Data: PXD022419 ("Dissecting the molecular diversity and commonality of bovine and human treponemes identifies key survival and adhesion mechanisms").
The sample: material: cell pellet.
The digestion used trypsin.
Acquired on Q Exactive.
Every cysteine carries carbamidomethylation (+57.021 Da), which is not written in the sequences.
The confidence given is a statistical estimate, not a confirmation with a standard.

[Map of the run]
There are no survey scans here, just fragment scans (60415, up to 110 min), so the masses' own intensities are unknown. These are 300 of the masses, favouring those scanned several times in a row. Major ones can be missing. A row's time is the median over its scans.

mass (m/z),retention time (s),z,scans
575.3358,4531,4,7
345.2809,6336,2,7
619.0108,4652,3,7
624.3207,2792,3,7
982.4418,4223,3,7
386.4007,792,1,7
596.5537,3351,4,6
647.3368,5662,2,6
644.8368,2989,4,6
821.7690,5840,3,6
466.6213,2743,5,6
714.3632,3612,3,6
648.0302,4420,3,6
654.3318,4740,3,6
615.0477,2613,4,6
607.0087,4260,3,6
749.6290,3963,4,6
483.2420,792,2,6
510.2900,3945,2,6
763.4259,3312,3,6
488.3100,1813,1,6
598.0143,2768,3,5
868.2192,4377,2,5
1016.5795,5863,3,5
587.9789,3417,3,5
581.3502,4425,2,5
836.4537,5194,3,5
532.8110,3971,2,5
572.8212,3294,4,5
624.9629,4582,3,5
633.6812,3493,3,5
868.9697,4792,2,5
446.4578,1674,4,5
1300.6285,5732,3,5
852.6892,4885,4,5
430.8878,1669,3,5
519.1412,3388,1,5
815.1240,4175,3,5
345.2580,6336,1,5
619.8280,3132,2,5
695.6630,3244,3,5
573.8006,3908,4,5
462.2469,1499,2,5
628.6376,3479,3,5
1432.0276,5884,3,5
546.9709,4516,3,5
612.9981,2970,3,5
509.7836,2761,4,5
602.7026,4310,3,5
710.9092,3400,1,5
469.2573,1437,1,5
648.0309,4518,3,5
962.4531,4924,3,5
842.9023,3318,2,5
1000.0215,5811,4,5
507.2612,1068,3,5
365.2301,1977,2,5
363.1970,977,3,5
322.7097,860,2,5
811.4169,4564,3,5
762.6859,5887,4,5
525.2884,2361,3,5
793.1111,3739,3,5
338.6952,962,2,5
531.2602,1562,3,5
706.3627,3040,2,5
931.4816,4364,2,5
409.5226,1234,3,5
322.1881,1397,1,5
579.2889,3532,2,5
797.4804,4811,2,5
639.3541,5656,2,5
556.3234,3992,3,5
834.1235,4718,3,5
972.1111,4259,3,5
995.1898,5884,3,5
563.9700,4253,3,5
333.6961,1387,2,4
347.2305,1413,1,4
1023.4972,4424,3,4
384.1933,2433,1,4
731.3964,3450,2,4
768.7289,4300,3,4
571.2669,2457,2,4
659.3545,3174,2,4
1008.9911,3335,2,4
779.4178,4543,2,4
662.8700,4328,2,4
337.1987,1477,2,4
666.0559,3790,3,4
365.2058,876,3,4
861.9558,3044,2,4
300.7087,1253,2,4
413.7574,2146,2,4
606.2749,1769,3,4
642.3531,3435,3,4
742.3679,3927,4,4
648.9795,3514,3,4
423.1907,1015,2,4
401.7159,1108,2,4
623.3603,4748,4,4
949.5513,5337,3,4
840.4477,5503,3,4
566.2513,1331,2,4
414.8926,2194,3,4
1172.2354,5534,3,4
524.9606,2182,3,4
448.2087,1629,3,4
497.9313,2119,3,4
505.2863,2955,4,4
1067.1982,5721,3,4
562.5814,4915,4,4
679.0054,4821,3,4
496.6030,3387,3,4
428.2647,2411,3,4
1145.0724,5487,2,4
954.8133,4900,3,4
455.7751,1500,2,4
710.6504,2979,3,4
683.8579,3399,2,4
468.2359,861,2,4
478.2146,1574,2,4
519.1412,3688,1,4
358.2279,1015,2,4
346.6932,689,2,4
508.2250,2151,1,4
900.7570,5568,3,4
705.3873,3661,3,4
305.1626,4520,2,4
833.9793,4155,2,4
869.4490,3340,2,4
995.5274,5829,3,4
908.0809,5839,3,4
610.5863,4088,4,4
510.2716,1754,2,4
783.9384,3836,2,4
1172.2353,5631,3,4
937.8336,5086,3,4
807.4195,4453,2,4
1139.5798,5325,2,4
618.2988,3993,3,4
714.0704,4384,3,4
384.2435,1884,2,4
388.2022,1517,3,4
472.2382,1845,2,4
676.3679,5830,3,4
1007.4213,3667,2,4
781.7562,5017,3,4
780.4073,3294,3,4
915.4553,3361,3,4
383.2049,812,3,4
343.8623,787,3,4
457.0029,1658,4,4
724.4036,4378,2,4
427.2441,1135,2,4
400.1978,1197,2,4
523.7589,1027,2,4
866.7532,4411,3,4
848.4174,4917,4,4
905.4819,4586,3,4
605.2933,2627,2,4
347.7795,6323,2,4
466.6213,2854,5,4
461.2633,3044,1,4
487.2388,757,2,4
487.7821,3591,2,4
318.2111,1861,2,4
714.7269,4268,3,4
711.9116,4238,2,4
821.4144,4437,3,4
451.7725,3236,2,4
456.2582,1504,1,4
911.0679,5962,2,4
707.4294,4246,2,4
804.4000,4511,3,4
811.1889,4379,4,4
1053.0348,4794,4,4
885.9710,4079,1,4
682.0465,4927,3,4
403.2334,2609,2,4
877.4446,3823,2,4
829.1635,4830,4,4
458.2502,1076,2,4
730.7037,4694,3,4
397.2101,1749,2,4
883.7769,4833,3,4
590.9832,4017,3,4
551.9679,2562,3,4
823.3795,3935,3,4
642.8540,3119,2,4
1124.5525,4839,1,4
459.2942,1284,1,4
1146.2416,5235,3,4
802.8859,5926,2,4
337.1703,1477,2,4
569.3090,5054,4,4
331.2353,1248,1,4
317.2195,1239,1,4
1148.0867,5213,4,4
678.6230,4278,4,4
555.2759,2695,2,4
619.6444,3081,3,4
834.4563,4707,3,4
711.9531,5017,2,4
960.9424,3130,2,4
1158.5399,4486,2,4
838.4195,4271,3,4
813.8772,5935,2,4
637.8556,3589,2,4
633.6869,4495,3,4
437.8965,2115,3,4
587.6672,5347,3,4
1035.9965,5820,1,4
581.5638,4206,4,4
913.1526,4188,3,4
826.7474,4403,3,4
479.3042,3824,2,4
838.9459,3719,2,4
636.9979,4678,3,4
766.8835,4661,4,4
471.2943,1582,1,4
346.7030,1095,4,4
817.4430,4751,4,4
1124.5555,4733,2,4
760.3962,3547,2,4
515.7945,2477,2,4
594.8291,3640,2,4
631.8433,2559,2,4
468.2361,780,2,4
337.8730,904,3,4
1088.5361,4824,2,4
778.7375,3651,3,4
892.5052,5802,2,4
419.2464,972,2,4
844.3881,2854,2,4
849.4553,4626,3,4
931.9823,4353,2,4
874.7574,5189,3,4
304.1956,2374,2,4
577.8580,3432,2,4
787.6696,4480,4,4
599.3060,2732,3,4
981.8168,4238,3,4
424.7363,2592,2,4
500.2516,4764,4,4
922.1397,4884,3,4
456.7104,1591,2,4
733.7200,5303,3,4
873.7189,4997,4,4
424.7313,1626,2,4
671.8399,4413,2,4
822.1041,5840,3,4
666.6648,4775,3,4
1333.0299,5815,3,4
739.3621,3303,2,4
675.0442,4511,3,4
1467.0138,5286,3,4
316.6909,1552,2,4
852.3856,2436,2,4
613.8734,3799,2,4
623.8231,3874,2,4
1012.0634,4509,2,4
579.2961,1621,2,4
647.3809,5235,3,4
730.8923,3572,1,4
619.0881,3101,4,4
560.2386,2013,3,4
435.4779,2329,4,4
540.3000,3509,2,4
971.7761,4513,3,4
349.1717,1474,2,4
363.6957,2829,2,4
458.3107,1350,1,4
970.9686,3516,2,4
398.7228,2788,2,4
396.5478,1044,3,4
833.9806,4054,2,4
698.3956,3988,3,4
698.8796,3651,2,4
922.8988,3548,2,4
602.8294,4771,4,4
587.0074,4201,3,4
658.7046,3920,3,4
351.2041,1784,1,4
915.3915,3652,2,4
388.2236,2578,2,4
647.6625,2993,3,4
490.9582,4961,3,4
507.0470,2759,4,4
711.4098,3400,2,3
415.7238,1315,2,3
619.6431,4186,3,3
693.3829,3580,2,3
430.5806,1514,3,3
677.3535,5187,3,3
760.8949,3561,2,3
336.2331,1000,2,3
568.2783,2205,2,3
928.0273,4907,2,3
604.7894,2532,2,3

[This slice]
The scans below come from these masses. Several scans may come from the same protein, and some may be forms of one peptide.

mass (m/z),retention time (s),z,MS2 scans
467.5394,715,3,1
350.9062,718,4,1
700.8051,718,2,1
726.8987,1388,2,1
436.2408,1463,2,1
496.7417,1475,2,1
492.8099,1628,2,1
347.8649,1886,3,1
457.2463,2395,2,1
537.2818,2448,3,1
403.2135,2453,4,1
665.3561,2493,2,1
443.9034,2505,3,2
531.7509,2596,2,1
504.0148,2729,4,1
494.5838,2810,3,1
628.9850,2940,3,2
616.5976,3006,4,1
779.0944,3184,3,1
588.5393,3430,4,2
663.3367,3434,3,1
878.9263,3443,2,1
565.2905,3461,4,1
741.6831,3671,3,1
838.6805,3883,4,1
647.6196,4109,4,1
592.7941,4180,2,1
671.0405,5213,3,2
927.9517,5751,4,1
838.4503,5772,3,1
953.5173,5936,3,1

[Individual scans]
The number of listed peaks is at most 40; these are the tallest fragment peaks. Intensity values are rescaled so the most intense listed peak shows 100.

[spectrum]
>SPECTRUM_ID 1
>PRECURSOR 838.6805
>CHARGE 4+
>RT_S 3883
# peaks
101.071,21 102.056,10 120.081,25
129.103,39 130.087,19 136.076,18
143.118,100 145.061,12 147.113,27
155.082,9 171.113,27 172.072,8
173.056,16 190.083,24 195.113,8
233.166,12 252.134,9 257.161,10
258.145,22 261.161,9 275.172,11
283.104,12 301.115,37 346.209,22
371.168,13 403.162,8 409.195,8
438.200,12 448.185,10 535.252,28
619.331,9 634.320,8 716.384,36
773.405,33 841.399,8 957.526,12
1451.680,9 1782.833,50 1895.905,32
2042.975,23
Proposed peptides:
  GLVTEPLKEYCEQNPPPNEVVAIGPPIMMK at M+1, uncertain
Source protein: Sulfide dehydrogenase subunit beta (sudB, A0A0B7GTU7, Treponema phagedenis), if the peptide is right
What each peak is: a2+ (143.118), y1-H2O+ (129.103), y6+ (716.384), y7+ (773.405), int(PPPNE) (535.252), y1+ (147.113), b2+ (171.113), immonium Q (101.071), y1-NH3+ (130.087), immonium Y (136.076), int(PPNE) (438.200), y9+ (957.526), immonium E (102.056), y5+ (619.331), int(GPP) (252.134), y3+ (409.195), int(PPPNEV) (634.320)

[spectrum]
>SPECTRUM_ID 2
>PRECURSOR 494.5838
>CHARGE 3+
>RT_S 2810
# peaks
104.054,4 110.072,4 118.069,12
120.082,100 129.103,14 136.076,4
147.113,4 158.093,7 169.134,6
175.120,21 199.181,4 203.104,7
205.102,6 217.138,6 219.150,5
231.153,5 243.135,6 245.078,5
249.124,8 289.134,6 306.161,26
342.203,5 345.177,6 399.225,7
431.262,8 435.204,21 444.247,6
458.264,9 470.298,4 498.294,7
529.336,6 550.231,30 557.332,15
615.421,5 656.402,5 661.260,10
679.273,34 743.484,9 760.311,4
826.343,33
Proposed peptides:
  SKELVVFEDEMR, secure
Source protein: Sulfide dehydrogenase subunit beta (sudB, A0A0B7GTU7, Treponema phagedenis)
What each peak is: immonium F (120.082), y5+ (679.273), y6+ (826.343), y4+ (550.231), y2+ (306.161), y1+ (175.120), y3+ (435.204), b5+ (557.332), y5-H2O+ (661.260), b4+ (458.264), y1-NH3+ (158.093), y2-NH3+ (289.134), a5+ (529.336), b3+ (345.177), int(EL) (243.135), int(ED) (245.078), b6+ (656.402), int(ELV) (342.203), int(KELV) (470.298), immonium M (104.054)

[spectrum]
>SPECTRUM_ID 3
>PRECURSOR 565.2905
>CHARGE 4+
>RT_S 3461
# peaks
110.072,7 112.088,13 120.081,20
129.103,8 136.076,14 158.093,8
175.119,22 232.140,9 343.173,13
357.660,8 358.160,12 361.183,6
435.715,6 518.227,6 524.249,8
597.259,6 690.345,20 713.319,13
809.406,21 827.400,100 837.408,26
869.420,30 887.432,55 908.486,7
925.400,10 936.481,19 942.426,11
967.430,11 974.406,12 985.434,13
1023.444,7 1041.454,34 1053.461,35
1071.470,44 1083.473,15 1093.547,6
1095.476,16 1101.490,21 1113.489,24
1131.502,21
Proposed peptides:
  NRHPGQFVLVQLDTEYGER, probable
Source protein: Sulfide dehydrogenase subunit beta (sudB, A0A0B7GTU7, Treponema phagedenis)
What each peak is: b7+ (837.408), y1+ (175.119), b6+ (690.345), immonium F (120.081), b8+ (936.481), immonium Y (136.076), immonium R-NH3 (112.088), y3-H2O+ (343.173), y1-NH3+ (158.093), y4+ (524.249), immonium H (110.072), a8+ (908.486), y3+ (361.183)

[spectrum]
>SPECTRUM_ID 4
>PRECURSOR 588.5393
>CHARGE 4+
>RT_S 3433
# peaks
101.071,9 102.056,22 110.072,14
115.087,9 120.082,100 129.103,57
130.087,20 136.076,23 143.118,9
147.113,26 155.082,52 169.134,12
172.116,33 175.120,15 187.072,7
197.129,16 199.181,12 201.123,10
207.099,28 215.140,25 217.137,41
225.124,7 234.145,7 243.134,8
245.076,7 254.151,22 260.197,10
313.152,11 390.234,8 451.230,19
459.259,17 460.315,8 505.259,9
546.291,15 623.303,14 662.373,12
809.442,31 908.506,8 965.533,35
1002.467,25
Proposed peptides:
  KFHVTEMEVADEIFESPQSK, probable
Source protein: Ornithine carbamoyltransferase (argI, A0A0B7GUI7, Treponema phagedenis)
What each peak is: immonium F (120.082), y1-H2O+ (129.103), y1+ (147.113), b8+ (1002.467), immonium E (102.056), y1-NH3+ (130.087), y4+ (459.259), y5+ (546.291), immonium H (110.072), int(SPQ) (313.152), immonium Q (101.071), y2+ (234.145)
Probably co-isolated: IPGVFSDSLIK (2+), giving y2+ (260.197), y4+ (460.315), y6+ (662.373), y7+ (809.442), y8+ (908.506), y9+ (965.533)

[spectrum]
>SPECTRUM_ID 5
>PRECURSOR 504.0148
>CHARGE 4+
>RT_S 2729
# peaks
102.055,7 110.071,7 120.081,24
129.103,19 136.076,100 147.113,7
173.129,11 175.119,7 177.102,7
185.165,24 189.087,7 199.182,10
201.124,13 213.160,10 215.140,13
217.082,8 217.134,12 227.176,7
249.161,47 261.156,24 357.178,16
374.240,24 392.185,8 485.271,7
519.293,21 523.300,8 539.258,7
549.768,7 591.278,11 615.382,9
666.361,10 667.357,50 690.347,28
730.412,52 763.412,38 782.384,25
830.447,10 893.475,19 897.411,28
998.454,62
Proposed peptides:
  KFADEVIIVTDDGSYGRK, probable
Source protein: Sulfide dehydrogenase subunit beta (sudB, A0A0B7GTU7, Treponema phagedenis)
What each peak is: immonium Y (136.076), y9+ (998.454), y6+ (667.357), y8+ (897.411), b6+ (690.347), y7+ (782.384), immonium F (120.081), int(VI-CO) (185.165), y1-H2O+ (129.103), int(VT) (201.124), b5+ (591.278), int(VT-CO) (173.129), int(II-CO) (199.182), int(VI) (213.160), y4+ (523.300), int(TD) (217.082), immonium E (102.055), int(TD-CO) (189.087), y1+ (147.113), int(II) (227.176)
Probably co-isolated: LYDIQLGGK (2+), giving y3+ (261.156), y4+ (374.240), b3+ (392.185), y6+ (615.382), y7+ (730.412), y8+ (893.475)

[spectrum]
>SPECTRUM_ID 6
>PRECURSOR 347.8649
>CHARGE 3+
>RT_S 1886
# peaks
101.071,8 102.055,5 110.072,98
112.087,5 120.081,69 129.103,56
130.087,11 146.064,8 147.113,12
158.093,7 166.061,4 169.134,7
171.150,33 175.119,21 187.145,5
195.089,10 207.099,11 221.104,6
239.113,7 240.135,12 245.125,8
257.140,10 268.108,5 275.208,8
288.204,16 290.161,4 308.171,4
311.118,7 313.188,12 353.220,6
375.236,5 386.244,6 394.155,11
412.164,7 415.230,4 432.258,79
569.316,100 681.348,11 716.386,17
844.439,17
Proposed peptides:
  [Acetyl]-MHTILEKK, probable
Source protein: Sulfide dehydrogenase subunit beta (sudB, A0A0B7GTU7, Treponema phagedenis)
What each peak is: immonium H (110.072), y1-H2O+ (129.103), y1+ (147.113), y1-NH3+ (130.087), b3-H2O+ (394.155), a1+ (146.064), y2+ (275.208), b2+ (311.118), b3+ (412.164), y3-H2O+ (386.244), immonium E (102.055)
Probably co-isolated: VVGAFHGLSR (3+), giving y1+ (175.119), y3+ (375.236), y4+ (432.258), y5+ (569.316), y6+ (716.386), y8+ (844.439)

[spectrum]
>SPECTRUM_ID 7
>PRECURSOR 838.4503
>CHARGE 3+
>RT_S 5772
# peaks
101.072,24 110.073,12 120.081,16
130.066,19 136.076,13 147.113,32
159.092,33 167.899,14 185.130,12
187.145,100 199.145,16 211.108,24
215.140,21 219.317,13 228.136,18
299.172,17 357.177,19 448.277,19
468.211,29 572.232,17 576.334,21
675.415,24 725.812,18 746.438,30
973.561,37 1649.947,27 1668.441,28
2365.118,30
Proposed peptides:
  TIADANAEDGWIALVVQAVGASTIK, probable
Source protein: Sulfide dehydrogenase subunit beta (sudB, A0A0B7GTU7, Treponema phagedenis)
What each peak is: a2+ (187.145), y10+ (973.561), immonium W (159.092), y1+ (147.113), y8+ (746.438), immonium Q (101.072), y7+ (675.415), b2+ (215.140), y6+ (576.334), y4+ (448.277), int(VQ) (228.136), int(VQA) (299.172), int(VV) (199.145), int(IA) (185.130)

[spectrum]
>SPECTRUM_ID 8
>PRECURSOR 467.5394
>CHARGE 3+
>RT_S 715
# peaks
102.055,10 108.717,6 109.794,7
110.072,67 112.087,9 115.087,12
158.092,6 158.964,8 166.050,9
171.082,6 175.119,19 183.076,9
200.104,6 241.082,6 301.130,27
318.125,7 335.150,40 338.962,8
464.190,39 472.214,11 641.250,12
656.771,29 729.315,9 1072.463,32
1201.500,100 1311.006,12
Proposed peptides:
  AQEERDAHECR, secure
Source protein: Sulfide dehydrogenase subunit beta (sudB, A0A0B7GTU7, Treponema phagedenis)
What each peak is: y9+ (1201.500), immonium H (110.072), y2+ (335.150), y3+ (464.190), y8+ (1072.463), y10-NH3++ (656.771), y4++ (301.130), y1+ (175.119), y7++ (472.214), immonium E (102.055), b2-NH3+ (183.076), immonium R-NH3 (112.087), b6+ (729.315), y2-NH3+ (318.125), b2+ (200.104), y1-NH3+ (158.092)

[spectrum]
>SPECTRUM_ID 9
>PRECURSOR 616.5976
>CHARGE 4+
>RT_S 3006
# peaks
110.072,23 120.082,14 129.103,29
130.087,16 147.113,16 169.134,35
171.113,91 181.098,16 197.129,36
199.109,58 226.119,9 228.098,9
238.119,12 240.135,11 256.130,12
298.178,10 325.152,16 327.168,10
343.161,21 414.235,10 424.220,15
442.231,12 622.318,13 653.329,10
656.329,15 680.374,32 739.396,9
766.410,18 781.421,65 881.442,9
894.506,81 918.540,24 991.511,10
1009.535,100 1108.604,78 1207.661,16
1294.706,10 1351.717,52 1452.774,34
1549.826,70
Proposed peptides:
  VGTVVCVGGGIGAAPLHPIAQAYKK, uncertain
Source protein: Sulfide dehydrogenase subunit beta (sudB, A0A0B7GTU7, Treponema phagedenis), if the peptide is right
What each peak is: a2+ (129.103), y8+ (918.540), immonium H (110.072), y1+ (147.113), y1-NH3+ (130.087), b3-H2O+ (240.135)
Probably co-isolated: VPTPTGSVVDLTFRTEK (3+), giving b2+ (197.129), b3+ (298.178), y5+ (680.374), b8+ (739.396), y6+ (781.421), y7+ (894.506), y8+ (1009.535), y9+ (1108.604), y10+ (1207.661), y11+ (1294.706), y12+ (1351.717), y13+ (1452.774), y14+ (1549.826)

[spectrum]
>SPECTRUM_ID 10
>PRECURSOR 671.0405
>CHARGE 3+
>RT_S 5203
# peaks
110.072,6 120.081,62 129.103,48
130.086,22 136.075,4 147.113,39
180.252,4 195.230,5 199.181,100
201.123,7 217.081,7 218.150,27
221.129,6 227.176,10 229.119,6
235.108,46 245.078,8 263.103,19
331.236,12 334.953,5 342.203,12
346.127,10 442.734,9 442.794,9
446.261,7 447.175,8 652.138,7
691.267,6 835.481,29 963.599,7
Proposed peptides:
  LLDFTTDEIKYLLDLAK, secure
Source protein: Ornithine carbamoyltransferase (argI, A0A0B7GUI7, Treponema phagedenis)
What each peak is: a2+ (199.181), immonium F (120.081), y1-H2O+ (129.103), int(DF-CO) (235.108), y1+ (147.113), y2+ (218.150), y1-NH3+ (130.086), int(DF) (263.103), b3+ (342.203), y3+ (331.236), int(TDE) (346.127), b2+ (227.176), int(TTDE) (447.175), int(DE) (245.078), y4+ (446.261), int(TD) (217.081), y2-NH3+ (201.123), int(LD) (229.119), immonium Y (136.075)

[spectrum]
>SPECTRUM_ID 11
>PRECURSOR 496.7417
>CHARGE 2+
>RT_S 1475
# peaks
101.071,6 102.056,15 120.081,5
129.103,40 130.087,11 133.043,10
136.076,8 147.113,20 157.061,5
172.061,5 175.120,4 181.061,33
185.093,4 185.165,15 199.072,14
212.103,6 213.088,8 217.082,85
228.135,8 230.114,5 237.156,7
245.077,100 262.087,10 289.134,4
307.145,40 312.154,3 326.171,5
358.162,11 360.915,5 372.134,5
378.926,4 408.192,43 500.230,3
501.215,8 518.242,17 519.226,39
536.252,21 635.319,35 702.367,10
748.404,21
Proposed peptides:
  DELVQTCK, secure
Source protein: Ornithine carbamoyltransferase (argI, A0A0B7GUI7, Treponema phagedenis)
What each peak is: b2+ (245.077), a2+ (217.082), y3+ (408.192), y1-H2O+ (129.103), y2+ (307.145), y4-NH3+ (519.226), y5+ (635.319), y4+ (536.252), y6+ (748.404), y1+ (147.113), y4-H2O+ (518.242), immonium E (102.056), y1-NH3+ (130.087), b3+ (358.162), immonium C(cam) (133.043), int(TC) (262.087), int(VQ) (228.135), int(QT-H2O) (212.103), immonium Q (101.071), int(QT) (230.114), y2-H2O+ (289.134)

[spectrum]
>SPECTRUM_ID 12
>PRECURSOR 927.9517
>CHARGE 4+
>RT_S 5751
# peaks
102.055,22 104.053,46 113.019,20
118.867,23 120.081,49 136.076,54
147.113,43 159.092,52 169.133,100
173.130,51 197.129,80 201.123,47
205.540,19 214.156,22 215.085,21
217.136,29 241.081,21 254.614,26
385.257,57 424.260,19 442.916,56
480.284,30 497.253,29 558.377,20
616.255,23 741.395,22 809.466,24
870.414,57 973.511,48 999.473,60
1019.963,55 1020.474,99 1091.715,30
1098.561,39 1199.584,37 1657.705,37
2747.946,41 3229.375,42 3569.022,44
Proposed peptides:
  AGVPVWNGLTDDFHPTQMLADIMTVEENFGYLK, uncertain
Source protein: Ornithine carbamoyltransferase (argI, A0A0B7GUI7, Treponema phagedenis), if the peptide is right
What each peak is: y8+ (999.473), immonium Y (136.076), immonium W (159.092), immonium F (120.081), immonium M (104.053), y1+ (147.113), y9+ (1098.561), y10+ (1199.584), y4+ (480.284), int(PVWN) (497.253), immonium E (102.055), y6+ (741.395), b5+ (424.260)

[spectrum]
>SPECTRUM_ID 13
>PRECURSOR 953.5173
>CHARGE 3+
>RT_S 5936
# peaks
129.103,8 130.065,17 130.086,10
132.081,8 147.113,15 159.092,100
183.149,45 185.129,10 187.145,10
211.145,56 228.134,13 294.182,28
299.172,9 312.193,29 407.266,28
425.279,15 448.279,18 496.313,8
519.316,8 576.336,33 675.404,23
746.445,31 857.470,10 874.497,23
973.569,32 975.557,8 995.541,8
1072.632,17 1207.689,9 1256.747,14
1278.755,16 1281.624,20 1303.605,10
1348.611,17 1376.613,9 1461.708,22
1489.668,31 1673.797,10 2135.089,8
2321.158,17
Against scan 7, the neutral mass is about 345.20 Da heavier. The peaks in common include scan 7's y1+, y4+, y6+, y7+, y8+ and y10+.
Proposed peptides:
  IPLTIADANAEDGWIALVVQAVGASTIK plus a sodium ion in place of a proton (+21.982 Da), site not determined, probable
Source protein: Sulfide dehydrogenase subunit beta (sudB, A0A0B7GTU7, Treponema phagedenis)
What each peak is: immonium W (159.092), b2+ (211.145), a2+ (183.149), y6+ (576.336), y10+ (973.569), b14+ (1489.668), y8+ (746.445), int(PLT) (312.193), b4-H2O+ (407.266), int(PLT-H2O) (294.182), y7+ (675.404), y9+ (874.497), a14+ (1461.708), y4+ (448.279), y23+ (2321.158), y11+ (1072.632), y1+ (147.113), b4+ (425.279), y13+ (1256.747), int(VQ) (228.134), b16+ (1673.797), int(IA) (185.129), b13+ (1303.605), y9-NH3+ (857.470), y1-NH3+ (130.086), int(VQA) (299.172), y21+ (2135.089), int(PLTIA) (496.313), y1-H2O+ (129.103), y5+ (519.316)

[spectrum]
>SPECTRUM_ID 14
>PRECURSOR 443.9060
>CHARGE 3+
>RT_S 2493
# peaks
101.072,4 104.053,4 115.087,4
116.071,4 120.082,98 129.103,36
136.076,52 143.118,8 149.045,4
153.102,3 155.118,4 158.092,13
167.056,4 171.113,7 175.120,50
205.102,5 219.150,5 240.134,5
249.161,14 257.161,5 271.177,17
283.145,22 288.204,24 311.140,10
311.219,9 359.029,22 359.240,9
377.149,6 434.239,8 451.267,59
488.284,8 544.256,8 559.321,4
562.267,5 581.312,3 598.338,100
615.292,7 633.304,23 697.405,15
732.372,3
Proposed peptides:
  KQMSSAVFYLR, secure
Source protein: Sulfide dehydrogenase subunit beta (sudB, A0A0B7GTU7, Treponema phagedenis)
What each peak is: y4+ (598.338), immonium F (120.082), y3+ (451.267), immonium Y (136.076), y1+ (175.120), y2+ (288.204), b6+ (633.304), int(FY-CO) (283.145), y2-NH3+ (271.177), y5+ (697.405), y1-NH3+ (158.092), int(FY) (311.140), b5-H2O+ (544.256), int(AV-CO) (143.118), y3-NH3+ (434.239), b6-H2O+ (615.292), int(AV) (171.113), int(MSSA) (377.149), b5+ (562.267), b2-NH3+ (240.134), b2+ (257.161), immonium M (104.053), immonium Q (101.072), y4-NH3+ (581.312), b7+ (732.372)

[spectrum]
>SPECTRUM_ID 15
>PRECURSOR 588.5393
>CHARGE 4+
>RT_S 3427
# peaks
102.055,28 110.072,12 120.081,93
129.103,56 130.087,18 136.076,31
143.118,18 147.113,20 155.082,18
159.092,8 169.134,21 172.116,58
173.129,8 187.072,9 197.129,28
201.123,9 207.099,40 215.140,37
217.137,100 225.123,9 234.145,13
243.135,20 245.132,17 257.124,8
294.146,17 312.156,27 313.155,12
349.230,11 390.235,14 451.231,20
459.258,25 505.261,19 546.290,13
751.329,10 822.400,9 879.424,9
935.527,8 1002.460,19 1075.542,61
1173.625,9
The same precursor as scan 4 and at about the same time. Recurring here: that scan's y1+, y2+, y4+ and y5+.
Proposed peptides:
  KFHVTEMEVADEIFESPQSK, probable
Source protein: Ornithine carbamoyltransferase (argI, A0A0B7GUI7, Treponema phagedenis)
What each peak is: immonium F (120.081), y1-H2O+ (129.103), immonium E (102.055), y4+ (459.258), y1+ (147.113), y1-NH3+ (130.087), y2+ (234.145), y5+ (546.290), immonium H (110.072), y7+ (822.400)
Probably co-isolated: MIEISIPVKMDDGSVK (3+), giving b2+ (245.132), y4+ (390.235), y5+ (505.261), y7+ (751.329), y8+ (879.424), y10+ (1075.542)

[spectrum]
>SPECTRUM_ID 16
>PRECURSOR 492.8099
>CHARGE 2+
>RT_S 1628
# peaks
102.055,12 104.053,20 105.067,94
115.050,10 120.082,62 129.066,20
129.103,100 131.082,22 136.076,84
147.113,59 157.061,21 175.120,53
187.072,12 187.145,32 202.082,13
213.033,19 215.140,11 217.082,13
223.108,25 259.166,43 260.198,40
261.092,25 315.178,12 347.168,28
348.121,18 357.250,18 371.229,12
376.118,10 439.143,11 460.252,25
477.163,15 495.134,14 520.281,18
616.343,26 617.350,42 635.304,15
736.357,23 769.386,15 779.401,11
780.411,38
Proposed peptides:
  KGLVTEPLK, probable
Source protein: Sulfide dehydrogenase subunit beta (sudB, A0A0B7GTU7, Treponema phagedenis)
What each peak is: y1-H2O+ (129.103), y1+ (147.113), y2+ (260.198), y3+ (357.250), immonium E (102.055)

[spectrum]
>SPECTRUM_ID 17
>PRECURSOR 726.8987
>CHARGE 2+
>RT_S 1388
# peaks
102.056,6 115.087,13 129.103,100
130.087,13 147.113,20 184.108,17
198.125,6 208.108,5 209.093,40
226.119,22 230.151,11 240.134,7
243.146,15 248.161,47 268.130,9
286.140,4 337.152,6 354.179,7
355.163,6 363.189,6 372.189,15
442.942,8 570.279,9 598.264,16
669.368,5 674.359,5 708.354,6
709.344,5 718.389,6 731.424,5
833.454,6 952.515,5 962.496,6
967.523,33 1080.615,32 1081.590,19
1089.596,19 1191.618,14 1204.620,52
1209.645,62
Proposed peptides: unidentified

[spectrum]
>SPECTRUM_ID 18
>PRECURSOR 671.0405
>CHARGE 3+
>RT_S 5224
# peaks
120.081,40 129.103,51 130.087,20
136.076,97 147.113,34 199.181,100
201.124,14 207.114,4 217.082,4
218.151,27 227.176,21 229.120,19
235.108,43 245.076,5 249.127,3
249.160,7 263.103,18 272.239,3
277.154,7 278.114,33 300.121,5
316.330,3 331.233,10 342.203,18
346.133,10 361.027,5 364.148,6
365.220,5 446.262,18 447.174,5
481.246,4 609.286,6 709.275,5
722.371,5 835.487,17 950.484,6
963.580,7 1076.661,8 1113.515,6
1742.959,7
The same precursor as scan 10 and at about the same time. The peaks in common include scan 10's b2+, b3+, y1+, y2+, y3+ and y4+.
Proposed peptides:
  LLDFTTDEIKYLLDLAK, secure
Source protein: Ornithine carbamoyltransferase (argI, A0A0B7GUI7, Treponema phagedenis)
What each peak is: a2+ (199.181), immonium Y (136.076), y1-H2O+ (129.103), int(DF-CO) (235.108), immonium F (120.081), y1+ (147.113), y2+ (218.151), b2+ (227.176), y1-NH3+ (130.087), int(LD) (229.120), y4+ (446.262), b3+ (342.203), int(DF) (263.103), y7+ (835.487), y2-NH3+ (201.124), y3+ (331.233), y9+ (1076.661), y8+ (963.580), int(YL-CO) (249.160), int(YL) (277.154), int(DFT) (364.148), int(TTDE) (447.174), int(DE) (245.076), int(TD) (217.082)

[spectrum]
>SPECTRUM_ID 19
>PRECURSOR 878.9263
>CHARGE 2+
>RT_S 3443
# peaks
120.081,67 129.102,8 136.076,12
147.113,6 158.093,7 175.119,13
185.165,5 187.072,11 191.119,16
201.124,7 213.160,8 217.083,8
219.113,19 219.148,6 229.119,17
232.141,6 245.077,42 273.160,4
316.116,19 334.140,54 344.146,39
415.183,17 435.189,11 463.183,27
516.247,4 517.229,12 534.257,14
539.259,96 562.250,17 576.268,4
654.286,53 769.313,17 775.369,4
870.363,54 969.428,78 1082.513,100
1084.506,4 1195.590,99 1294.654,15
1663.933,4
Proposed peptides:
  FADEVIIVTDDGSYGR, secure
Source protein: Sulfide dehydrogenase subunit beta (sudB, A0A0B7GTU7, Treponema phagedenis)
What each peak is: y10+ (1082.513), y11+ (1195.590), y5+ (539.259), y9+ (969.428), immonium F (120.081), y8+ (870.363), b3+ (334.140), y6+ (654.286), int(DE) (245.077), int(DEV) (344.146), b4+ (463.183), b2+ (219.113), int(ADE) (316.116), int(ADEV) (415.183), y7+ (769.313), b5+ (562.250), int(EV) (229.119), a2+ (191.119), a5+ (534.257), y1+ (175.119), immonium Y (136.076), a4+ (435.189), int(AD) (187.072), int(TD) (217.083), int(VI) (213.160), y1-NH3+ (158.093), int(VT) (201.124), y2+ (232.141), int(VI-CO) (185.165)

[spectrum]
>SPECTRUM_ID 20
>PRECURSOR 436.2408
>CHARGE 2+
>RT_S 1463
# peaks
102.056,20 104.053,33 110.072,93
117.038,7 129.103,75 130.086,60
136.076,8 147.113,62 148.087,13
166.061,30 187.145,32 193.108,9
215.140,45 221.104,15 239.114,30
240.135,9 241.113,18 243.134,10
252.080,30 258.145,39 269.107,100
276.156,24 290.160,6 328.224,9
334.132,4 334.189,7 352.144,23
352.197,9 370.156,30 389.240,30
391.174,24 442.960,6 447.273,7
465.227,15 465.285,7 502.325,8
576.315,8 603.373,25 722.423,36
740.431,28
Proposed peptides:
  MHTILEK, secure
Source protein: Sulfide dehydrogenase subunit beta (sudB, A0A0B7GTU7, Treponema phagedenis)
What each peak is: b2+ (269.107), immonium H (110.072), y1-H2O+ (129.103), y1+ (147.113), y1-NH3+ (130.086), int(TI) (215.140), y2-H2O+ (258.145), y6-H2O+ (722.423), immonium M (104.053), int(TI-CO) (187.145), int(HT) (239.114), y3+ (389.240), b3+ (370.156), y6+ (740.431), y5+ (603.373), y2+ (276.156), b3-H2O+ (352.144), immonium E (102.056), a2+ (241.113), b4-H2O+ (465.227), int(HT-H2O) (221.104), int(LE) (243.134), int(TIL) (328.224), int(HTI) (352.197), y4+ (502.325), int(HTI-H2O) (334.189), int(HTIL) (465.285)

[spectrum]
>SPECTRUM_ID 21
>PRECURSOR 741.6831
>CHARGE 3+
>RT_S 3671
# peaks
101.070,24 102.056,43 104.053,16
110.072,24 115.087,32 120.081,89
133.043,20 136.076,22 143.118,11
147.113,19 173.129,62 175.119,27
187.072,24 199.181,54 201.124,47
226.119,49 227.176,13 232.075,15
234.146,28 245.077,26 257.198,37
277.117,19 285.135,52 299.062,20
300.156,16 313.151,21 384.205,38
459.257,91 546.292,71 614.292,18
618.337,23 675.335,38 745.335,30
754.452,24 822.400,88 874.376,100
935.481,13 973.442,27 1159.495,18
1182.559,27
Compared with scan 4, the neutral mass is about 128.10 Da lighter. Shared peaks include that scan's y1+, y2+, y4+ and y5+. Shifted by that mass: that scan's b8+ to 874.376 (b7+ here).
Proposed peptides:
  FHVTEMEVADEIFESPQSK, secure
Source protein: Ornithine carbamoyltransferase (argI, A0A0B7GUI7, Treponema phagedenis)
What each peak is: b7+ (874.376), y4+ (459.257), immonium F (120.081), y7+ (822.400), y5+ (546.292), int(VT-CO) (173.129), b2+ (285.135), int(PQ) (226.119), int(VT) (201.124), immonium E (102.056), y6+ (675.335), b3+ (384.205), b6+ (745.335), y2+ (234.146), b8+ (973.442), int(DE) (245.077), immonium H (110.072), immonium Q (101.070), int(AD) (187.072), int(SPQ) (313.151), y1+ (147.113), int(FE) (277.117), b10+ (1159.495), b5+ (614.292), immonium M (104.053), int(EVA) (300.156), y8+ (935.481)

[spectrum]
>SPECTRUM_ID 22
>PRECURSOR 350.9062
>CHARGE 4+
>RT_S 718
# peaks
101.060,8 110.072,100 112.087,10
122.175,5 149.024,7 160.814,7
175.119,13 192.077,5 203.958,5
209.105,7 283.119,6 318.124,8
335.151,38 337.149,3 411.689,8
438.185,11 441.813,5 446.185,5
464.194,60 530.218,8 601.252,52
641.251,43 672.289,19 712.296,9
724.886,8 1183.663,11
The same neutral mass as scan 8, at another charge and at about the same time. Shared peaks include scan 8's y1+, y2+ and y3+.
Proposed peptides:
  AQEERDAHECR, secure
Source protein: Sulfide dehydrogenase subunit beta (sudB, A0A0B7GTU7, Treponema phagedenis)
What each peak is: immonium H (110.072), y3+ (464.194), y4+ (601.252), y2+ (335.151), y5+ (672.289), y1+ (175.119), immonium R-NH3 (112.087), b6-NH3+ (712.296), int(EERD) (530.218), y2-NH3+ (318.124), int(AH) (209.105), y3-H2O+ (446.185)

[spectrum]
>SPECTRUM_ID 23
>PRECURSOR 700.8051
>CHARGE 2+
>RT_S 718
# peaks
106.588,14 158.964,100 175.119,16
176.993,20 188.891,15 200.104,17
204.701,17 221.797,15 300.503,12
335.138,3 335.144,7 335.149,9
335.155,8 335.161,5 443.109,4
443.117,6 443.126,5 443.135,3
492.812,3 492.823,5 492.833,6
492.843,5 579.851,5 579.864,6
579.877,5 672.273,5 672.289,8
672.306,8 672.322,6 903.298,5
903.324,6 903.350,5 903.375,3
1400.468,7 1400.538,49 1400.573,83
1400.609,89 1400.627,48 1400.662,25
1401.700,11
The same neutral mass as scan 22, in a different charge state and at about the same time. Shared peaks include scan 22's y1+, y2+ and y5+.
Proposed peptides:
  AQEERDAHECR, probable
Source protein: Sulfide dehydrogenase subunit beta (sudB, A0A0B7GTU7, Treponema phagedenis)
What each peak is: b2+ (200.104), y1+ (175.119), y2+ (335.149), y5+ (672.289)

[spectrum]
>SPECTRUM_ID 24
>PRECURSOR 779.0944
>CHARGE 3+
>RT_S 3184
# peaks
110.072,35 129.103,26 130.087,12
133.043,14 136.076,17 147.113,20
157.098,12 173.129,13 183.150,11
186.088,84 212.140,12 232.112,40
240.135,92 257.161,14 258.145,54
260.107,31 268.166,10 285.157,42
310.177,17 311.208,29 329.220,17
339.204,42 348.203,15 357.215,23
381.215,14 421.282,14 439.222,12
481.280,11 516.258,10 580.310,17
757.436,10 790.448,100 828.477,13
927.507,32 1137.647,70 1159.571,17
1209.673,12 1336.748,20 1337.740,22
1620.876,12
Proposed peptides:
  VGTVVCVGGGIGAAPLHPIAQAYK, secure
Source protein: Sulfide dehydrogenase subunit beta (sudB, A0A0B7GTU7, Treponema phagedenis)
What each peak is: y7+ (790.448), b3-H2O+ (240.135), y10+ (1137.647), b3+ (258.145), int(GGGI) (285.157), b4-H2O+ (339.204), int(VC-CO) (232.112), immonium H (110.072), y8+ (927.507), int(VC) (260.107), a2+ (129.103), b4+ (357.215), y13+ iso1 (1337.740), y13+ (1336.748), y1+ (147.113), immonium Y (136.076), y5+ (580.310), y2+ (310.177), a4+ (329.220), int(PLH) (348.203), y3+ (381.215), immonium C(cam) (133.043), b2+ (157.098), y1-NH3+ (130.087), y17+ (1620.876), int(PIAQA) (481.280)

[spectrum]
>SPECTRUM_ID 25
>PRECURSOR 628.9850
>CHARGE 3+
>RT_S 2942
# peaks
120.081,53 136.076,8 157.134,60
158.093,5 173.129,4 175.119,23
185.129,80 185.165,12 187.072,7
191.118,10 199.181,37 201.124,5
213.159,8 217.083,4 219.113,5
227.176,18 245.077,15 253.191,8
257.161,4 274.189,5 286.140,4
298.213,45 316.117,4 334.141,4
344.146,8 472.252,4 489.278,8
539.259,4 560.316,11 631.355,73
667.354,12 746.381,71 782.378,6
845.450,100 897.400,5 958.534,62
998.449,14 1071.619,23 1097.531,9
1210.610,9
Against scan 19, this peptide measures about 128.10 Da heavier. The peaks in common include that scan's b2+ and b3+. Moved by the same mass: scan 19's y5+ to 667.354 (y6+ here), y6+ to 782.378 (y7+ here), y7+ to 897.400 (y8+ here), y8+ to 998.449 (y9+ here), y9+ to 1097.531 (y10+ here).
Proposed peptides:
  FADEVIIVTDDGSYGRK, secure
Source protein: Sulfide dehydrogenase subunit beta (sudB, A0A0B7GTU7, Treponema phagedenis)
What each peak is: immonium F (120.081), y9+ (998.449), y6+ (667.354), a2+ (191.118), y11+ (1210.610), y10+ (1097.531), immonium Y (136.076), y7+ (782.378), y8+ (897.400), b2+ (219.113), b3+ (334.141)
Probably co-isolated: AIIIVDAANTVR (2+), giving y1+ (175.119), b2+ (185.129), y2+ (274.189), b3+ (298.213), y4+ (489.278), y5+ (560.316), y6+ (631.355), y7+ (746.381), y8+ (845.450), y9+ (958.534), y10+ (1071.619)

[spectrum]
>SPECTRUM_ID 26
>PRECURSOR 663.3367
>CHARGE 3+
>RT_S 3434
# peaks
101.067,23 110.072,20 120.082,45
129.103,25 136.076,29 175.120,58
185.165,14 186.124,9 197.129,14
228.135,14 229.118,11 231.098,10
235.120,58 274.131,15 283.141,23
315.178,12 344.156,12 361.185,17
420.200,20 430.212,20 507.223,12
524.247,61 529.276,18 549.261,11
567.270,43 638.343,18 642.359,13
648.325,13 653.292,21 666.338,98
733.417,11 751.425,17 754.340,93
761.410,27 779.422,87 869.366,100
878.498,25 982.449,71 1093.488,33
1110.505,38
Relative to scan 3, this peptide measures about 270.14 Da lighter. Recurring here: that scan's y1+, y3+ and y4+. Shifted by that mass: scan 3's b6+ to 420.200 (b4+ here), b7+ to 567.270 (b5+ here), b8+ to 666.338 (b6+ here).
Proposed peptides:
  HPGQFVLVQLDTEYGER, secure
Source protein: Sulfide dehydrogenase subunit beta (sudB, A0A0B7GTU7, Treponema phagedenis)
What each peak is: y7+ (869.366), b6+ (666.338), y6+ (754.340), b7+ (779.422), y8+ (982.449), y4+ (524.247), b2+ (235.120), y1+ (175.120), immonium F (120.082), b5+ (567.270), y9+ (1110.505), y9-NH3+ (1093.488), immonium Y (136.076), b7-H2O+ (761.410), b8+ (878.498), int(PGQ) (283.141), y5+ (653.292), b4+ (420.200), immonium H (110.072), int(PGQF) (430.212), a6+ (638.343), int(PGQFV) (529.276), a7+ (751.425), y3+ (361.185), b3-H2O+ (274.131), int(VQ) (228.135), int(PGQFVL) (642.359), b6-H2O+ (648.325), y3-NH3+ (344.156), y4-NH3+ (507.223), b5-H2O+ (549.261), int(LD) (229.118), int(TE) (231.098)

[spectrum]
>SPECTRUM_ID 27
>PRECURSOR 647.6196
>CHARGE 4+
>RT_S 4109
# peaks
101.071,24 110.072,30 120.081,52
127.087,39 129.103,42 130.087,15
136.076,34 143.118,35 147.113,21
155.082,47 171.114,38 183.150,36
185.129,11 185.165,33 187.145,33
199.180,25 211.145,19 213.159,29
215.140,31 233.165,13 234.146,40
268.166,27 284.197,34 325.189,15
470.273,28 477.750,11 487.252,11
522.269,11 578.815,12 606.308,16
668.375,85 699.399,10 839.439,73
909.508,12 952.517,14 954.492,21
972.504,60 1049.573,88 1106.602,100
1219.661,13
Proposed peptides:
  LTQKEVGDTIAVILGPLGNPTHVSK, secure
Source protein: Sulfide dehydrogenase subunit beta (sudB, A0A0B7GTU7, Treponema phagedenis)
What each peak is: y11+ (1106.602), y10+ (1049.573), y6+ (668.375), y8+ (839.439), b9+ (972.504), int(GP) (155.082), y1-H2O+ (129.103), y2+ (234.146), int(GP-CO) (127.087), int(AV) (171.114), int(PL-CO) (183.150), int(AV-CO) (143.118), int(IAV) (284.197), a2+ (187.145), int(VI-CO) (185.165), b2+ (215.140), immonium H (110.072), int(VI) (213.159), y4+ (470.273), int(LGP) (268.166), immonium Q (101.071), y1+ (147.113), b9-H2O+ (954.492), int(PL) (211.145), b3-H2O+ (325.189), y1-NH3+ (130.087), y9+ (952.517), b11++ (578.815), int(TQKE) (487.252), int(PTHVS) (522.269), b9-H2O++ (477.750), int(IA) (185.129), b6+ (699.399)

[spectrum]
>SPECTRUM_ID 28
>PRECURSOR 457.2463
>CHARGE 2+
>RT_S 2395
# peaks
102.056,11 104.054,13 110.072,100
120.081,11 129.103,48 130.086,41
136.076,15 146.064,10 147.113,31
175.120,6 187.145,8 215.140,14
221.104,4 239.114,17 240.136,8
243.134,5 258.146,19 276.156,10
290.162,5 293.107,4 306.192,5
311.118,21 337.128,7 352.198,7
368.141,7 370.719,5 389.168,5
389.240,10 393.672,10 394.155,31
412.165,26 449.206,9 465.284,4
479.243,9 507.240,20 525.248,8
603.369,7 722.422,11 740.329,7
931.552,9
Against scan 20, the neutral mass is about 42.01 Da heavier. Recurring here: scan 20's y1+, y2+, y3+ and y5+. Moved by the same mass: scan 20's b2+ to 311.118, b3+ to 412.165.
Proposed peptides:
  [Acetyl]-MHTILEK, secure
Source protein: Sulfide dehydrogenase subunit beta (sudB, A0A0B7GTU7, Treponema phagedenis)
What each peak is: immonium H (110.072), y1-H2O+ (129.103), y1-NH3+ (130.086), y1+ (147.113), b3-H2O+ (394.155), b3+ (412.165), b2+ (311.118), b4-H2O+ (507.240), y2-H2O+ (258.146), int(HT) (239.114), int(TI) (215.140), immonium M (104.054), immonium E (102.056), y6-H2O+ (722.422), y2+ (276.156), a1+ (146.064), y3+ (389.240), int(TI-CO) (187.145), b4+ (525.248), int(HTI) (352.198), y5+ (603.369), int(LE) (243.134), y6++ (370.719), int(HTIL) (465.284), int(HT-H2O) (221.104), b2-H2O+ (293.107)

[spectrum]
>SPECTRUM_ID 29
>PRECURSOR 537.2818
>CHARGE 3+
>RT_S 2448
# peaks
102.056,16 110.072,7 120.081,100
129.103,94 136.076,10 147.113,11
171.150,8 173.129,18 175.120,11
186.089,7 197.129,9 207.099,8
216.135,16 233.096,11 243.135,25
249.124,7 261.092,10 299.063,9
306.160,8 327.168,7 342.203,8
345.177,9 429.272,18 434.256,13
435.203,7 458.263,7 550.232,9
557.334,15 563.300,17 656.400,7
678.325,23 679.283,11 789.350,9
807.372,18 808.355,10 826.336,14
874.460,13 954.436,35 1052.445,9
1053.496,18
Against scan 2, the neutral mass is about 128.09 Da heavier. Shared peaks include that scan's b3+, b4+, b5+ and b6+. Moved by the same mass: scan 2's y2+ to 434.256 (y3+ here), y3+ to 563.300 (y4+ here), y4+ to 678.325 (y5+ here), y5+ to 807.372 (y6+ here), y6+ to 954.436 (y7+ here).
Proposed peptides:
  SKELVVFEDEMRK, secure
Source protein: Sulfide dehydrogenase subunit beta (sudB, A0A0B7GTU7, Treponema phagedenis)
What each peak is: immonium F (120.081), y1-H2O+ (129.103), y7+ (954.436), int(EL) (243.135), y5+ (678.325), y8+ (1053.496), y6+ (807.372), y4+ (563.300), b2+ (216.135), immonium E (102.056), b5+ (557.334), y3+ (434.256), y1+ (147.113), int(EM-CO) (233.096), int(EM) (261.092), y6-H2O+ (789.350), b3+ (345.177), int(ELV) (342.203), b4+ (458.263), b3-H2O+ (327.168), b6+ (656.400)

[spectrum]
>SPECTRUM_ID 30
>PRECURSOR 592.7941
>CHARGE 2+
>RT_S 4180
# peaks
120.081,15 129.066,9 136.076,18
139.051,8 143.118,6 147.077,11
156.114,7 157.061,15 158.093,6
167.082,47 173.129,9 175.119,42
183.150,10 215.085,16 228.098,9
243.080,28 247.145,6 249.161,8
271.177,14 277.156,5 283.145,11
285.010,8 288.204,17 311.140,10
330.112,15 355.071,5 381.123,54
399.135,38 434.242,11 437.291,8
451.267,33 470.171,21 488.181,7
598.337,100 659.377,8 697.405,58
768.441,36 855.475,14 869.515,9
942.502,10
Compared with scan 14, the neutral mass is about 145.12 Da lighter. Shared peaks include that scan's y1+, y2+, y3+, y4+ and y5+. Moved by the same mass: scan 14's b6+ to 488.181 (b5+ here).
Proposed peptides:
  [Gln->pyro-Glu]-QMSSAVFYLR, secure
Source protein: Sulfide dehydrogenase subunit beta (sudB, A0A0B7GTU7, Treponema phagedenis)
What each peak is: y4+ (598.337), y5+ (697.405), y1+ (175.119), b4-H2O+ (399.135), y6+ (768.441), y3+ (451.267), b2+ (243.080), b5-H2O+ (470.171), immonium Y (136.076), y2+ (288.204), a2+ (215.085), immonium F (120.081), b3+ (330.112), y7+ (855.475), y2-NH3+ (271.177), y3-NH3+ (434.242), int(FY-CO) (283.145), y8+ (942.502), int(FY) (311.140), int(YL-CO) (249.161), b5+ (488.181), y1-NH3+ (158.093), int(VF) (247.145), int(YL) (277.156)

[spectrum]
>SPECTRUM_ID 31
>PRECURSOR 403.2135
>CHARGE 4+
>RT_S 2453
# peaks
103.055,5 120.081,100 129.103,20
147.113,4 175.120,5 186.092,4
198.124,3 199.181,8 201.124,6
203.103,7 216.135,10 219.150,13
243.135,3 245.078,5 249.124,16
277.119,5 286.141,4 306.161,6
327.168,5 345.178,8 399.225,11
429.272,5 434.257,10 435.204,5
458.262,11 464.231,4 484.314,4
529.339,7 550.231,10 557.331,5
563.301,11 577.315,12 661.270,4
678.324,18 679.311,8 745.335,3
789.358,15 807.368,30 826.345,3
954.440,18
Same neutral mass as scan 29, in a different charge state and at about the same time. The peaks in common include scan 29's b4+, b5+, y1+, y3+, y4+, y5+, y6+ and y7+.
Proposed peptides:
  SKELVVFEDEMRK, secure
Source protein: Sulfide dehydrogenase subunit beta (sudB, A0A0B7GTU7, Treponema phagedenis)
What each peak is: immonium F (120.081), y6+ (807.368), y1-H2O+ (129.103), y5+ (678.324), y7+ (954.440), int(FE-CO) (249.124), y6-H2O+ (789.358), y4+ (563.301), b4+ (458.262), b2+ (216.135), y3+ (434.257), b3+ (345.178), a5+ (529.339), b3-H2O+ (327.168), b5+ (557.331), int(FE) (277.119), int(ED) (245.078), y1+ (147.113), int(EL) (243.135), b2-H2O+ (198.124)

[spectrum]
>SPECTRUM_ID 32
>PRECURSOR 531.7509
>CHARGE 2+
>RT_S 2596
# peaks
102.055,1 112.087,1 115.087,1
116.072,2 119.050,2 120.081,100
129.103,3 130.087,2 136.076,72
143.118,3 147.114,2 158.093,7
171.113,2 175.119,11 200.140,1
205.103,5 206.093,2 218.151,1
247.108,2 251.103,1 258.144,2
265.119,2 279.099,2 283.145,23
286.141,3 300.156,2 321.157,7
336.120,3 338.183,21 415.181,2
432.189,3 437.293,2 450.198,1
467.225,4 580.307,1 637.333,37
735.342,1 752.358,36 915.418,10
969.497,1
Proposed peptides:
  FYDGIEYR, secure
Source protein: Ornithine carbamoyltransferase (argI, A0A0B7GUI7, Treponema phagedenis)
What each peak is: immonium F (120.081), immonium Y (136.076), y5+ (637.333), y6+ (752.358), a2+ (283.145), y2+ (338.183), y1+ (175.119), y7+ (915.418), y1-NH3+ (158.093), y2-NH3+ (321.157), y3+ (467.225), int(DGI) (286.141), int(GI-CO) (143.118), int(YDG) (336.120), int(YD) (279.099), int(DGIE) (415.181), int(GI) (171.113), int(GIE) (300.156), y3-NH3+ (450.198), immonium R-NH3 (112.087), y4+ (580.307), immonium E (102.055), int(YD-CO) (251.103)

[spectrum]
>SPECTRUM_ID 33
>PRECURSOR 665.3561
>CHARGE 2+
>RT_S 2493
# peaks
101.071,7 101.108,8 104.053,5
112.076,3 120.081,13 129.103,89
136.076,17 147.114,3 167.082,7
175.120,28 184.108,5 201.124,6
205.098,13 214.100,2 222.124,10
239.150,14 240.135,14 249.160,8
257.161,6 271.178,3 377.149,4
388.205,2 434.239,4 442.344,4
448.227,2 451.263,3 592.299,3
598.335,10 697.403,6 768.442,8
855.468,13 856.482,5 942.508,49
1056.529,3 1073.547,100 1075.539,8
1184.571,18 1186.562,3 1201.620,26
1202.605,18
The same neutral mass as scan 14, in a different charge state and at about the same time. Shared peaks include scan 14's b2+, y1+, y3+, y4+ and y5+.
Proposed peptides:
  KQMSSAVFYLR, secure
Source protein: Sulfide dehydrogenase subunit beta (sudB, A0A0B7GTU7, Treponema phagedenis)
What each peak is: y9+ (1073.547), y8+ (942.508), y1+ (175.120), y10+ (1201.620), y10-NH3+ (1184.571), immonium Y (136.076), b2-H2O+ (239.150), b2-NH3+ (240.135), immonium F (120.081), y7+ (855.468), y4+ (598.335), a1+ (101.108), y6+ (768.442), immonium Q (101.071), y5+ (697.403), b2+ (257.161), immonium M (104.053), int(MSSA) (377.149), y3-NH3+ (434.239), y2-NH3+ (271.178), y3+ (451.263), y9-NH3+ (1056.529), y10-H2O++ (592.299), b3+ (388.205)

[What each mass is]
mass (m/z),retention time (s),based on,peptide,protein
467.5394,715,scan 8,AQEERDAHECR,sudB
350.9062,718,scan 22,AQEERDAHECR,sudB
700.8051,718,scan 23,AQEERDAHECR,sudB
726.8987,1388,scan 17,unassigned,-
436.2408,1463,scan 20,MHTILEK,sudB
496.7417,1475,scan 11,DELVQTCK,argI
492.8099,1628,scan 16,KGLVTEPLK,sudB
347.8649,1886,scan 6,[Acetyl]-MHTILEKK,sudB
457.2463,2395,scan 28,[Acetyl]-MHTILEK,sudB
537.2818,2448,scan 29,SKELVVFEDEMRK,sudB
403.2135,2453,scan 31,SKELVVFEDEMRK,sudB
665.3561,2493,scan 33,KQMSSAVFYLR,sudB
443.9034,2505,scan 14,KQMSSAVFYLR,sudB
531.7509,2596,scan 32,FYDGIEYR,argI
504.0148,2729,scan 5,KFADEVIIVTDDGSYGRK,sudB
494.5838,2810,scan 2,SKELVVFEDEMR,sudB
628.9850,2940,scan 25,FADEVIIVTDDGSYGRK,sudB
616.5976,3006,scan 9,VGTVVCVGGGIGAAPLHPIAQAYKK (uncertain),"sudB, if the peptide is right"
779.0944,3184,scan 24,VGTVVCVGGGIGAAPLHPIAQAYK,sudB
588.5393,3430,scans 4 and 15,KFHVTEMEVADEIFESPQSK,argI
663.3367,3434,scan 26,HPGQFVLVQLDTEYGER,sudB
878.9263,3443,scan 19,FADEVIIVTDDGSYGR,sudB
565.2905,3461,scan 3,NRHPGQFVLVQLDTEYGER,sudB
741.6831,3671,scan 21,FHVTEMEVADEIFESPQSK,argI
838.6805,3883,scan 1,GLVTEPLKEYCEQNPPPNEVVAIGPPIMMK at M+1 (uncertain),"sudB, if the peptide is right"
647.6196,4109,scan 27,LTQKEVGDTIAVILGPLGNPTHVSK,sudB
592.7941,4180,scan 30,[Gln->pyro-Glu]-QMSSAVFYLR,sudB
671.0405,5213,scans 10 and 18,LLDFTTDEIKYLLDLAK,argI
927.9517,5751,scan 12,AGVPVWNGLTDDFHPTQMLADIMTVEENFGYLK (uncertain),"argI, if the peptide is right"
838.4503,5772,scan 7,TIADANAEDGWIALVVQAVGASTIK,sudB
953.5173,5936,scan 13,"IPLTIADANAEDGWIALVVQAVGASTIK and a sodium ion in place of a proton (+21.982 Da), position not fixed by the fragments",sudB

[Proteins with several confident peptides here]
- Scans 2, 3, 5, 6, 7, 8, 13, 14, 16, 19, 20, 22, 23, 24, 25, 26, 27, 28, 29, 30, 31 and 33: 17 peptides of Sulfide dehydrogenase subunit beta (sudB, A0A0B7GTU7, Treponema phagedenis). These scans cover residues 1-18, 27-122, 136-173 and 263-273 of its 277 residues. Scans 1 and 9 may belong here too.
- Scans 4, 10, 11, 15, 18, 21 and 32: 5 peptides of Ornithine carbamoyltransferase (argI, A0A0B7GUI7, Treponema phagedenis). These scans cover residues 13-29, 101-108, 195-202 and 290-309 of its 330 residues. Scan 12 may belong here too.